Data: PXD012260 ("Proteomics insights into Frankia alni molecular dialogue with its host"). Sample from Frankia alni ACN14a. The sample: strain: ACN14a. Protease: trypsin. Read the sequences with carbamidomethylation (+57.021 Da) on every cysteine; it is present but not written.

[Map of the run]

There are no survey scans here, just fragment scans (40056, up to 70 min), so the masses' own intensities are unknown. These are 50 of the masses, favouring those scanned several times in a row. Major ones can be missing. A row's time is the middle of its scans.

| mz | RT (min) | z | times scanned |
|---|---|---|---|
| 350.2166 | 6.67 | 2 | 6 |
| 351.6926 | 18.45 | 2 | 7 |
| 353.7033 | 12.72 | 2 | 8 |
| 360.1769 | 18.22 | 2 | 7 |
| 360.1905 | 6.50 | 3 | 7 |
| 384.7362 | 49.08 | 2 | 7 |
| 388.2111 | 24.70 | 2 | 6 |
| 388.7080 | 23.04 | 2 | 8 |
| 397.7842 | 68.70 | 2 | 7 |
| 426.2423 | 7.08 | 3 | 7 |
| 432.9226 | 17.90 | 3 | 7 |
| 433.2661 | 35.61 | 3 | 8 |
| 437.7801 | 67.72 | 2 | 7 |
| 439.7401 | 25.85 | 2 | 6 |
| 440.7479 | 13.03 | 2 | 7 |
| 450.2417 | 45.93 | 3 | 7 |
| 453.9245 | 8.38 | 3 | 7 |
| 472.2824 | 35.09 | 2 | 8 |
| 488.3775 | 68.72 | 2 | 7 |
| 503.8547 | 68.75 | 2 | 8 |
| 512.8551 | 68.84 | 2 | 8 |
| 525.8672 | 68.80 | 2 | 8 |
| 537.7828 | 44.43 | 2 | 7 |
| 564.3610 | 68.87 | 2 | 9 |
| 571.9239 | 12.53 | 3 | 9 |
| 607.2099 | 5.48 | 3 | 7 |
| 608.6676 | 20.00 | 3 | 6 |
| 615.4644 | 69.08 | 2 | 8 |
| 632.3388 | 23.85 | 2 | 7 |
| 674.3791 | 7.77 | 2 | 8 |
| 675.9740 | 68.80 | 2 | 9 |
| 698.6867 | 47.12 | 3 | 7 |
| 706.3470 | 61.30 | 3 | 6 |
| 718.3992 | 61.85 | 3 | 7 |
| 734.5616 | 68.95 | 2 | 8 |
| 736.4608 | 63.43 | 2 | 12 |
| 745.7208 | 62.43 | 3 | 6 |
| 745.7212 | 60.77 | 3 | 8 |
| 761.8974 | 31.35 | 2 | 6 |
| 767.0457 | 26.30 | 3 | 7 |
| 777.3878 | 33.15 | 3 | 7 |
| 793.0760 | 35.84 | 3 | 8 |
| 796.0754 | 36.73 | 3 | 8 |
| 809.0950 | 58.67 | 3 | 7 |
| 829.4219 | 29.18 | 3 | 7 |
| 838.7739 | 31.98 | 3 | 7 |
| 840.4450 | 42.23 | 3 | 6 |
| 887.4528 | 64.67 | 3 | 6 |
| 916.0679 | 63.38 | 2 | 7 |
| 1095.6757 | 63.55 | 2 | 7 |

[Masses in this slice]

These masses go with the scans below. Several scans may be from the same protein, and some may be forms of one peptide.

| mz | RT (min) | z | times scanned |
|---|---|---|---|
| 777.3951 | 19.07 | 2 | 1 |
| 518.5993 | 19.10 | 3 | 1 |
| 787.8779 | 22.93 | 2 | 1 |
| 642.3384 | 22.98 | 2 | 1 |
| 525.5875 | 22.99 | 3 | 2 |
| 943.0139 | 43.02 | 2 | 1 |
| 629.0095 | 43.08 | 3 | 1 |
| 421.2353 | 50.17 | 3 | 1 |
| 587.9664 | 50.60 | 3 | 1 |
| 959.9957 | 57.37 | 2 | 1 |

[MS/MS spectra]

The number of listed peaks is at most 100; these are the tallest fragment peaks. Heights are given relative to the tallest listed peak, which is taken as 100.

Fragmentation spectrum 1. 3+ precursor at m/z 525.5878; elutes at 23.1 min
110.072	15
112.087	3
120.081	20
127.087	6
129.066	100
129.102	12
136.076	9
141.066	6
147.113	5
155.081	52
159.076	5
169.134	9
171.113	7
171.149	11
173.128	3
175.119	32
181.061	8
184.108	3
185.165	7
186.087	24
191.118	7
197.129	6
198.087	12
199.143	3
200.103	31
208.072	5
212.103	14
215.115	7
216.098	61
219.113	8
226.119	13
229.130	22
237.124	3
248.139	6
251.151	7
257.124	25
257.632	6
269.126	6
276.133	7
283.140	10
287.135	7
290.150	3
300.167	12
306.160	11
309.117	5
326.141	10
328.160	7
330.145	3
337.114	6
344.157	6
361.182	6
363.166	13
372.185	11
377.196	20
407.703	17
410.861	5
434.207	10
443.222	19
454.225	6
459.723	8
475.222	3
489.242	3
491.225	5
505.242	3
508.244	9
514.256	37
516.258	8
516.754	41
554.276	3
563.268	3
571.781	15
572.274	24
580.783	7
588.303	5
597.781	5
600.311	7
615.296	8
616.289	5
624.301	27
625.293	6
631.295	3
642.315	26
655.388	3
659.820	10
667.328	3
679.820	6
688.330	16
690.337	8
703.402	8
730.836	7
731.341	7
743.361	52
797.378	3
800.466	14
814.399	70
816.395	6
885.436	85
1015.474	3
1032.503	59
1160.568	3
Peak assignments: y1 +R = 175.12, y2 +M = 306.16, y3 +A = 377.20, y4 +H = 514.26, y4(2+) = 257.63, y5 +Q = 642.32, y6 +T = 743.36, y6(2+) = 372.19, y7 +A = 814.40, y7(2+) = 407.70, y8 +A = 885.44, y8(2+) = 443.22, y9 +F = 1032.50, y9(2+) = 516.75, y10 +Q = 1160.57, y10(2+) = 580.78, y11(2+) +S = 624.30, y12(2+) +A = 659.82, y13(2+) +G = 688.33, b2 +AG = 129.07, b3 +A = 200.10, b4 +G = 257.12, b5 +A = 328.16, y5-NH3 = 625.29, y7-NH3 = 797.38, y9-NH3 = 1015.47, y9-NH3(2+) = 508.24, y10-H2O(2+) = 571.78, y10-NH3(2+) = 572.27, y11-H2O(2+) = 615.30, y13-NH3(2+) = 679.82, a4 = 229.13, a5 = 300.17, AS-H2O internal = 141.07, AS internal = 159.08, GAG internal = 186.09, FA-CO internal = 191.12, SQ-H2O internal = 198.09, SQ internal = 216.10, FA internal = 219.11, QF-CO internal = 248.14, ASQ-H2O internal = 269.13, QF internal = 276.13, ASQ internal = 287.14, FAA internal = 290.15, GASQ internal = 344.16, SQF internal = 363.17, Imm-H = 110.07, Imm-R-NH3 = 112.09, Imm-F = 120.08
Proposed peptide: AGAGASQFAATQHAMR, probability 99%

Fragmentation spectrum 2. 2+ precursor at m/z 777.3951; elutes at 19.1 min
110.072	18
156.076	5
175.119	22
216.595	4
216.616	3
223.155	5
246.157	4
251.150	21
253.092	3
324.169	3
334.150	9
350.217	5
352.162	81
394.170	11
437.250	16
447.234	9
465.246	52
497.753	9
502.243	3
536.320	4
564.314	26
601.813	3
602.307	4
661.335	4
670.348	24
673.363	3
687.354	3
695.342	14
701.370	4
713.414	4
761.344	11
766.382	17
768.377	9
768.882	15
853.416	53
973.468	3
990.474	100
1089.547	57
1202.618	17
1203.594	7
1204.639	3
Peak assignments: y1 +R = 175.12, y2 +A = 246.16, y7 = 695.34, y8 +A = 766.38, y9 +S = 853.42, y10 +H = 990.47, y11 +V = 1089.55, y12 +L = 1202.62, y12(2+) = 601.81, y13(2+) +H = 670.35, b3 +VDH = 352.16, b4 +L = 465.25, b5 +V = 564.31, b6 +H = 701.37, y13-H2O(2+) = 661.34, b3-H2O = 334.15, b4-H2O = 447.23, b12-H2O = 1203.59, b12-H2O(2+) = 602.31, a3 = 324.17, a4 = 437.25, a5 = 536.32, parent-NH3(2+) = 768.88, HL-CO internal = 223.16, HL internal = 251.15, DH internal = 253.09, HLV internal = 350.22, Imm-H = 110.07
Proposed peptide: VDHLVHSAGAYASAR, probability 99%

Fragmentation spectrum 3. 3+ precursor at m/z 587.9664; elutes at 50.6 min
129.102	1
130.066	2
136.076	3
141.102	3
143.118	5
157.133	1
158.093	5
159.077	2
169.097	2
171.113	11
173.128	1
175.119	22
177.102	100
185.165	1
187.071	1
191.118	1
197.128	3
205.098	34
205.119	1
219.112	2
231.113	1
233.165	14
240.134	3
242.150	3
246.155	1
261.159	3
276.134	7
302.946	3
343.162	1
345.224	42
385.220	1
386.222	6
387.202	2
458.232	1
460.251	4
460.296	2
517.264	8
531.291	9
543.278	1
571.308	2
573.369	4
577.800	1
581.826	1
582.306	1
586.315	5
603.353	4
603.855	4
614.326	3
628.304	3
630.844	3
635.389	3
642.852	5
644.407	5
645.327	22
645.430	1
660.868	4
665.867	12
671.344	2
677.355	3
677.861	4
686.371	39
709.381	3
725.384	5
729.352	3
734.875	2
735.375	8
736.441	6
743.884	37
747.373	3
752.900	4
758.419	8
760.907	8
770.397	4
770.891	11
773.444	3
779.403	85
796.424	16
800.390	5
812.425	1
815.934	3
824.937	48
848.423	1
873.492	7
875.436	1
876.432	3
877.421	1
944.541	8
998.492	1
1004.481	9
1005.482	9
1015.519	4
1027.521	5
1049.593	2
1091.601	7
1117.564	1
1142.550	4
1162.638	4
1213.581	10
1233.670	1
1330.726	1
Peak assignments: y1 +R = 175.12, y3 +GI = 345.22, y4 +D = 460.25, y5 +A = 531.29, y6 +N = 645.33, y7 +I = 758.42, y9 +QE = 1015.52, y10(2+) +R = 586.32, y11(2+) +L = 642.85, y12(2+) +S = 686.37, y13(2+) +D = 743.88, y14(2+) +A = 779.40, b2 +GF = 205.10, b3 +A = 276.13, b7 = 747.37, b8 +Q = 875.44, b9 +E = 1004.48, b10 +I = 1117.56, y1-NH3 = 158.09, y6-NH3 = 628.30, y9-NH3 = 998.49, y10-NH3(2+) = 577.80, y12-NH3(2+) = 677.86, y13-H2O(2+) = 734.88, y13-NH3(2+) = 735.38, y14-H2O(2+) = 770.40, y14-NH3(2+) = 770.89, a2 = 177.10, AD-CO internal = 159.08, AD internal = 187.07, FA-CO internal = 191.12, FA internal = 219.11, b9 13C = 1005.48
Proposed peptide: GFADSLRQEINADGIR, probability 99%
Probable co-eluting peptide: IGAAEDRYLEALTIAR, 3+, precursor 587.99. Ions: b2 = 171.11, b3 = 242.15, y2 = 246.16, y5 = 573.37, y6 = 644.41, y9 = 1049.59

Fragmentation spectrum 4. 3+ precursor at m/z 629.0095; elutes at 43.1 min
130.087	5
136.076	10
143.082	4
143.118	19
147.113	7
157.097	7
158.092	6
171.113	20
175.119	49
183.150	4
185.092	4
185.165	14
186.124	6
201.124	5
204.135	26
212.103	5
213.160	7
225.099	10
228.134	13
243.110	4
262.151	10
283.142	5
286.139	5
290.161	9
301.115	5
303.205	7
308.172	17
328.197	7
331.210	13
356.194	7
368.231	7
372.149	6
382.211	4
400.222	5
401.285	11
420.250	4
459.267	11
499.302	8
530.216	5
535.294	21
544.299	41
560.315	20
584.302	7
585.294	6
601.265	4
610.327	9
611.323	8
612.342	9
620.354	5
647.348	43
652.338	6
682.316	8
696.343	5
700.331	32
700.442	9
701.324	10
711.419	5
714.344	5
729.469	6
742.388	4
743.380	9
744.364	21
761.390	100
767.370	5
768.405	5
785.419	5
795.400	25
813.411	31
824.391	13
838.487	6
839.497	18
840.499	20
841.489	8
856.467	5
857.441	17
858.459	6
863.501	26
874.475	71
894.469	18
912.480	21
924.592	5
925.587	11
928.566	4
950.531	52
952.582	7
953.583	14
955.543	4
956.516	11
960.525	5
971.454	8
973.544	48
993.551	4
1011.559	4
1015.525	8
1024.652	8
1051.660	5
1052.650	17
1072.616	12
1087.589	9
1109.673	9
Peak assignments: y1 +R = 175.12, y3 +GV = 331.21, y4 +Q = 459.27, y5 +T = 560.32, y6 +S = 647.35, y7 +N = 761.39, y8 +I = 874.48, y9 +V = 973.54, y10 +V = 1072.62, b2 +VA = 171.11, b3 +G = 228.13, b5 +TA = 400.22, b8 +GGA = 585.29, b9 +D = 700.33, b10 +I = 813.41, b11 +V = 912.48, y1-NH3 = 158.09, y7-H2O = 743.38, y7-NH3 = 744.36, y8-H2O = 856.47, y8-NH3 = 857.44, y9-NH3 = 956.52, b5-H2O = 382.21, b9-H2O = 682.32, b10-H2O = 795.40, b11-H2O = 894.47, a2 = 143.12, a10 = 785.42, IV-CO internal = 185.17, IV internal = 213.16, GGAD internal = 301.12
Proposed peptide: VAGTAGGADIVVINSTQGVR, probability 99%
Probable co-eluting peptide: GVEFGDGFTTAR, 2+, precursor 628.80. Ions: b2 = 157.10, b3 = 286.14, y6 = 652.34, y7 = 767.37, y8 = 824.39, y9 = 971.45

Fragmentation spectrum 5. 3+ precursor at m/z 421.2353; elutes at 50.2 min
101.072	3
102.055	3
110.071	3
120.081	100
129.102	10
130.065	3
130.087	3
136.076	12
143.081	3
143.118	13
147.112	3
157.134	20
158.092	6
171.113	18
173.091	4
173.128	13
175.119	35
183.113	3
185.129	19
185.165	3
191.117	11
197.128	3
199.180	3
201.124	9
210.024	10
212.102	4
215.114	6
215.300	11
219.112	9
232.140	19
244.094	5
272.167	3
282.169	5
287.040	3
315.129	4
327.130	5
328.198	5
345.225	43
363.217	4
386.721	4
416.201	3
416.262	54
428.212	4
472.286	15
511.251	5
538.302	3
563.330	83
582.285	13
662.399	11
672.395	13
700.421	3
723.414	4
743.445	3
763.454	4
Peak assignments: y1 +R = 175.12, y2 +G = 232.14, y3 +L = 345.23, y4 +A = 416.26, y5 +F = 563.33, y5(2+) = 282.17, y6 +V = 662.40, b2 +LA = 185.13, b5 +ADG = 428.21, y1-NH3 = 158.09, y2-NH3 = 215.11, y3-NH3 = 328.20, b7-H2O = 582.29, a2 = 157.13, AA internal = 143.08, LG-CO internal = 143.12, LG internal = 171.11, AT internal = 173.09, TV-CO internal = 173.13, TV-H2O internal = 183.11, FA-CO internal = 191.12, TV internal = 201.12, FA internal = 219.11, ADG internal = 244.09, AADG internal = 315.13, Imm-F = 120.08
Proposed peptide: LAADGATVFALGR, probability 99%

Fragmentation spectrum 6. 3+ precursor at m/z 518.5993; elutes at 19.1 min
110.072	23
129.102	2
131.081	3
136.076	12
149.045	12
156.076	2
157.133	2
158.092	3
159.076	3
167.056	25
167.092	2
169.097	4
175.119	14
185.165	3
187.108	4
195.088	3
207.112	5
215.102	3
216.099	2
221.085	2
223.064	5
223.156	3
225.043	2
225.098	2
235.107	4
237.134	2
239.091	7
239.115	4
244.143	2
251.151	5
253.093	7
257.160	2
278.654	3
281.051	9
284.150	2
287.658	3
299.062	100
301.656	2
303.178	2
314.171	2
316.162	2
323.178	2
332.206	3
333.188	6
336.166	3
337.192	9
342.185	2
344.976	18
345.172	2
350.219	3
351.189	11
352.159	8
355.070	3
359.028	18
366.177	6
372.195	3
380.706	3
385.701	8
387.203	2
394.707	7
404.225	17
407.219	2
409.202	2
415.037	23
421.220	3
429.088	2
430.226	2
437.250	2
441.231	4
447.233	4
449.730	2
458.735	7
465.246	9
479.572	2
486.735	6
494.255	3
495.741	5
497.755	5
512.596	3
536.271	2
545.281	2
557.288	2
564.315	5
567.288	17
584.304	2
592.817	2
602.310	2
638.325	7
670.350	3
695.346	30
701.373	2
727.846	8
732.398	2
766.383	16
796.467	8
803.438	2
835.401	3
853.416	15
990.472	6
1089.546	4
Same neutral mass as scan 2, in a different charge state and at about the same time. Shared peaks include that scan's b6, y1, y7, y8, y9, y10, y11 and y13(2+).
Peak assignments: y1 +R = 175.12, y3 +SA = 333.19, y4 +A = 404.23, y5 +Y = 567.29, y5(2+) = 284.15, y6 +A = 638.33, y7 +G = 695.35, y8 +A = 766.38, y9 +S = 853.42, y10 +H = 990.47, y10(2+) = 495.74, y11 +V = 1089.55, y11(2+) = 545.28, y13(2+) +HL = 670.35, b2 +VD = 215.10, b3 +H = 352.16, b4 +L = 465.25, b5 +V = 564.32, b6 +H = 701.37, b6(2+) = 351.19, b7(2+) +S = 394.71, b8(2+) +A = 430.23, b9(2+) +G = 458.74, b10(2+) +A = 494.26, y1-NH3 = 158.09, y3-NH3 = 316.16, y4-NH3 = 387.20, y9-H2O = 835.40, y10-H2O(2+) = 486.74, y11-H2O(2+) = 536.27, y12-H2O(2+) = 592.82, b4-H2O = 447.23, b6-H2O(2+) = 342.19, b7-H2O(2+) = 385.70, b8-H2O(2+) = 421.22, b9-H2O(2+) = 449.73, a2 = 187.11, a4 = 437.25, parent-H2O(3+) = 512.60, SA-CO internal = 131.08, SA internal = 159.08, AY-CO internal = 207.11, SAG internal = 216.10, HL-CO internal = 223.16, HS internal = 225.10, AY internal = 235.11, VH internal = 237.13, HL internal = 251.15, DH internal = 253.09, HLV internal = 350.22, DHL internal = 366.18, Imm-H = 110.07, Imm-Y = 136.08
Proposed peptide: VDHLVHSAGAYASAR, probability 99%

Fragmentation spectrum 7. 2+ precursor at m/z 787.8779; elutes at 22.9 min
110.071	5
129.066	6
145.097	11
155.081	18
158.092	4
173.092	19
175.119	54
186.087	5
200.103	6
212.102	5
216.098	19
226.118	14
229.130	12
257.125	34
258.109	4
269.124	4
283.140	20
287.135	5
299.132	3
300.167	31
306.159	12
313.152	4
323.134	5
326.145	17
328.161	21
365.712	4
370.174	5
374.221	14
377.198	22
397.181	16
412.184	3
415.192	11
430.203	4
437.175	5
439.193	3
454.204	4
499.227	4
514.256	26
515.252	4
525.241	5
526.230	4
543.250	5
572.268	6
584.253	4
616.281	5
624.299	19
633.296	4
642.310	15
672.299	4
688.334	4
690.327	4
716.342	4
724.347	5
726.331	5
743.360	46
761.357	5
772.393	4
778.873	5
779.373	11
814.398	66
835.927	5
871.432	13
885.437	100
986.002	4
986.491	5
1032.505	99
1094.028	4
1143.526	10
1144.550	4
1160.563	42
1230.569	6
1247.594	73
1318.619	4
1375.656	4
The same neutral mass as scan 1, in a different charge state and at about the same time. The peaks in common include that scan's y5, y6, y7, y8, y9, y10, y11(2+) and y13(2+).
Peak assignments: y1 +R = 175.12, y2 +M = 306.16, y3 +A = 377.20, y4 +H = 514.26, y5 +Q = 642.31, y6 +T = 743.36, y7 +A = 814.40, y8 +A = 885.44, y9 +F = 1032.51, y10 +Q = 1160.56, y11 +S = 1247.59, y11(2+) = 624.30, y12 +A = 1318.62, y13 +G = 1375.66, y13(2+) = 688.33, b2 +AG = 129.07, b3 +A = 200.10, b4 +G = 257.13, b5 +A = 328.16, b6 +S = 415.19, b7 +Q = 543.25, b8 +F = 690.33, b9 +A = 761.36, y1-NH3 = 158.09, y6-NH3 = 726.33, y10-NH3 = 1143.53, y10-NH3(2+) = 572.27, y11-NH3 = 1230.57, b6-H2O = 397.18, b7-H2O = 525.24, b7-NH3 = 526.23, a4 = 229.13, a5 = 300.17, parent-H2O(2+) = 778.87, parent-NH3(2+) = 779.37, AT-CO internal = 145.10, AT-H2O internal = 155.08, AT internal = 173.09, GAG internal = 186.09, SQ internal = 216.10, ASQ-H2O internal = 269.12, ASQ internal = 287.14, Imm-H = 110.07
Proposed peptide: AGAGASQFAATQHAMR, probability 99%

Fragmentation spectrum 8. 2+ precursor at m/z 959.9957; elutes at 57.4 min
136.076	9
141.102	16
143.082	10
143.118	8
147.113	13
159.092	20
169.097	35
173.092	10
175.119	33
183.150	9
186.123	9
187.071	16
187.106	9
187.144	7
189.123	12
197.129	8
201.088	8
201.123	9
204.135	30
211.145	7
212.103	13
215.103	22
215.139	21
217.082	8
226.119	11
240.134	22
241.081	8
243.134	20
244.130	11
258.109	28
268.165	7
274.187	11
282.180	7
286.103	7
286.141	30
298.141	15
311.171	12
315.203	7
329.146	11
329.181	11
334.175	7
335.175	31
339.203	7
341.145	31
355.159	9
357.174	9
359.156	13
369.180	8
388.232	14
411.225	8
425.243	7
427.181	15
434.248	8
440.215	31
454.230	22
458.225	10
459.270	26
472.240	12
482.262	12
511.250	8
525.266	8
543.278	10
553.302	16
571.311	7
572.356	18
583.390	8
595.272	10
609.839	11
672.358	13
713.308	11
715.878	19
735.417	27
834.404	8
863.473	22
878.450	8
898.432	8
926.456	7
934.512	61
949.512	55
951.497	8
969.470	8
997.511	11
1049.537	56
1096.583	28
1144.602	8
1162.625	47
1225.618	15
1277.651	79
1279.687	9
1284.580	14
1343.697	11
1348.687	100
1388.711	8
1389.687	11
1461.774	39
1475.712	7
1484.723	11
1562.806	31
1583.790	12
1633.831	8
Peak assignments: y1 +R = 175.12, y2 +V = 274.19, y3 +N = 388.23, y4 +A = 459.27, y5 +L = 572.36, y6 +Y = 735.42, y7 +Q = 863.47, y8 +A = 934.51, y9 +D = 1049.54, y10 +L = 1162.63, y11 +D = 1277.65, y12 +A = 1348.69, y13 +L = 1461.77, y14 +T = 1562.81, b2 +VD = 215.10, b3 +A = 286.14, b4 +A = 357.17, b5 +T = 458.23, b6 +L = 571.31, y10-H2O = 1144.60, b5-H2O = 440.22, b6-H2O = 553.30, a2 = 187.11, a4 = 329.18, parent-NH3(2+) = 951.50, AA internal = 143.08, AT internal = 173.09, DA internal = 187.07, TL-CO internal = 187.14, TL-H2O internal = 197.13, TL internal = 215.14, AAT-H2O internal = 226.12, AAT internal = 244.13, DAA internal = 258.11, DAAT internal = 359.16, Imm-Y = 136.08
Proposed peptide: VDAATLADLDAQYLANVR, probability 99%

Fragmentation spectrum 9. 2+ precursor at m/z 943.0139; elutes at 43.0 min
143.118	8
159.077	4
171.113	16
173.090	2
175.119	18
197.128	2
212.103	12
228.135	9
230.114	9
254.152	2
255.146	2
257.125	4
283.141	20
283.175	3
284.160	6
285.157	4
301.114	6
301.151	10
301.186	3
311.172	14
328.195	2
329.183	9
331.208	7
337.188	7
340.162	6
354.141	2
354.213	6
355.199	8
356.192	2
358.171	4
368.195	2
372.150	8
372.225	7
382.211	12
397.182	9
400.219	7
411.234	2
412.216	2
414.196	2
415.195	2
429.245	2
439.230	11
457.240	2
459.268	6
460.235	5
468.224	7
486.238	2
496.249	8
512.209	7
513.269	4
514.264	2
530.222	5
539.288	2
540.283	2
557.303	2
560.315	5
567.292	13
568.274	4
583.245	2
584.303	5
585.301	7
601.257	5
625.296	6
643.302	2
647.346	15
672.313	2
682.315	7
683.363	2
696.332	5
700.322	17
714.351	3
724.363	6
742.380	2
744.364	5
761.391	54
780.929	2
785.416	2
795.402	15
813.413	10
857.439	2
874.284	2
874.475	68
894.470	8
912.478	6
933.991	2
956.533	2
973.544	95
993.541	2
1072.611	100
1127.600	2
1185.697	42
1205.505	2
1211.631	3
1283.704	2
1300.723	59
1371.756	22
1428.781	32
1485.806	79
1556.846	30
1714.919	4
The same neutral mass as scan 4, in a different charge state and at about the same time. The peaks in common include that scan's y3, y4, y5, y6, y7, y8, y9 and y10.
Peak assignments: y1 +R = 175.12, y3 +GV = 331.21, y4 +Q = 459.27, y5 +T = 560.32, y6 +S = 647.35, y7 +N = 761.39, y8 +I = 874.48, y9 +V = 973.54, y10 +V = 1072.61, y11 +I = 1185.70, y12 +D = 1300.72, y13 +A = 1371.76, y14 +G = 1428.78, y15 +G = 1485.81, y16 +A = 1556.85, y18 +GT = 1714.92, b2 +VA = 171.11, b3 +G = 228.14, b4 +T = 329.18, b5 +A = 400.22, b6 +G = 457.24, b7 +G = 514.26, b8 +A = 585.30, b9 +D = 700.32, b10 +I = 813.41, b11 +V = 912.48, y7-NH3 = 744.36, y12-NH3 = 1283.70, b4-H2O = 311.17, b5-H2O = 382.21, b6-H2O = 439.23, b7-H2O = 496.25, b8-H2O = 567.29, b9-H2O = 682.32, b10-H2O = 795.40, b11-H2O = 894.47, b12-H2O = 993.54, a2 = 143.12, a4 = 301.19, a5 = 372.23, a6 = 429.25, a8 = 557.30, a10 = 785.42, GT internal = 159.08, TA internal = 173.09, TQ-H2O internal = 212.10, TQ internal = 230.11, AGGA internal = 257.13, QGV internal = 285.16, GGAD internal = 301.11, AGTA internal = 301.15
Proposed peptide: VAGTAGGADIVVINSTQGVR, probability 99%

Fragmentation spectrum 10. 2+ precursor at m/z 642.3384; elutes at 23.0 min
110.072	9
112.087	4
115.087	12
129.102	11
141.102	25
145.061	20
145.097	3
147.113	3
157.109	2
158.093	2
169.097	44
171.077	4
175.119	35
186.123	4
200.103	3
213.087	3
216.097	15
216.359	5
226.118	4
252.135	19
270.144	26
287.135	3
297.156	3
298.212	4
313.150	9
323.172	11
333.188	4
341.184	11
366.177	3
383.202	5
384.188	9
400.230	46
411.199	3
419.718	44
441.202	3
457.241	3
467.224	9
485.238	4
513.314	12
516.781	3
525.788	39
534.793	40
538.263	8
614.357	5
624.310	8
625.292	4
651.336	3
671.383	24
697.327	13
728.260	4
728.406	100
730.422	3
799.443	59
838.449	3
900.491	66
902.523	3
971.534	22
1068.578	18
Peak assignments: y1 +R = 175.12, y4 +PAG = 400.23, y5 +L = 513.31, y6 +T = 614.36, y7 +G = 671.38, y8 +G = 728.41, y9 +A = 799.44, y10 +T = 900.49, y11 +A = 971.53, y12 +P = 1068.58, y12(2+) = 534.79, b2 +SG = 145.06, b3 +A = 216.10, b4 +P = 313.15, b5 +A = 384.19, b6 +T = 485.24, y1-H2O = 157.11, y1-NH3 = 158.09, y4-NH3 = 383.20, y12-H2O(2+) = 525.79, b5-H2O = 366.18, b6-H2O = 467.22, b7-H2O = 538.26, a6 = 457.24, AP-CO internal = 141.10, AP internal = 169.10, GAP internal = 226.12, PAT-H2O internal = 252.14, PAT internal = 270.14, TAGG internal = 287.14, GAPA internal = 297.16, APAT internal = 341.18, Imm-R-NH3 = 112.09
Proposed peptide: SGAPATAGGTLPAGR, probability 99%

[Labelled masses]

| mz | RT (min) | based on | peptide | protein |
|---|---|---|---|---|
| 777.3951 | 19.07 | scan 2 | VDHLVHSAGAYASAR | Short-chain type dehydrogenase/reductase (Q0RCF7) |
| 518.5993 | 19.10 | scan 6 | VDHLVHSAGAYASAR | Short-chain type dehydrogenase/reductase (Q0RCF7) |
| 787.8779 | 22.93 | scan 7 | AGAGASQFAATQHAMR | Short-chain type dehydrogenase/reductase (Q0RCF7) |
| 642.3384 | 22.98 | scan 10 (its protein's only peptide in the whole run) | SGAPATAGGTLPAGR | Effector-associated domain-containing protein (Q0RF21) (rests on one peptide) |
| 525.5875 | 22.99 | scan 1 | AGAGASQFAATQHAMR | Short-chain type dehydrogenase/reductase (Q0RCF7) |
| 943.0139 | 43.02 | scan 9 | VAGTAGGADIVVINSTQGVR | Short-chain type dehydrogenase/reductase (Q0RCF7) |
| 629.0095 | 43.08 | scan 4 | VAGTAGGADIVVINSTQGVR | Short-chain type dehydrogenase/reductase (Q0RCF7) |
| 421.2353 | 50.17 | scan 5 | LAADGATVFALGR | Short-chain type dehydrogenase/reductase (Q0RCF7) |
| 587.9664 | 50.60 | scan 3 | GFADSLRQEINADGIR | Short-chain type dehydrogenase/reductase (Q0RCF7) |
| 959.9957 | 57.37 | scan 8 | VDAATLADLDAQYLANVR | Short-chain type dehydrogenase/reductase (Q0RCF7) |

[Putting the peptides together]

- Scans 1, 2, 3, 4, 5, 6, 7, 8 and 9: 6 peptides of Short-chain type dehydrogenase/reductase (FRAAL6245, Q0RCF7). These scans cover residues 38-50, 95-127 and 142-193 of its 257 residues.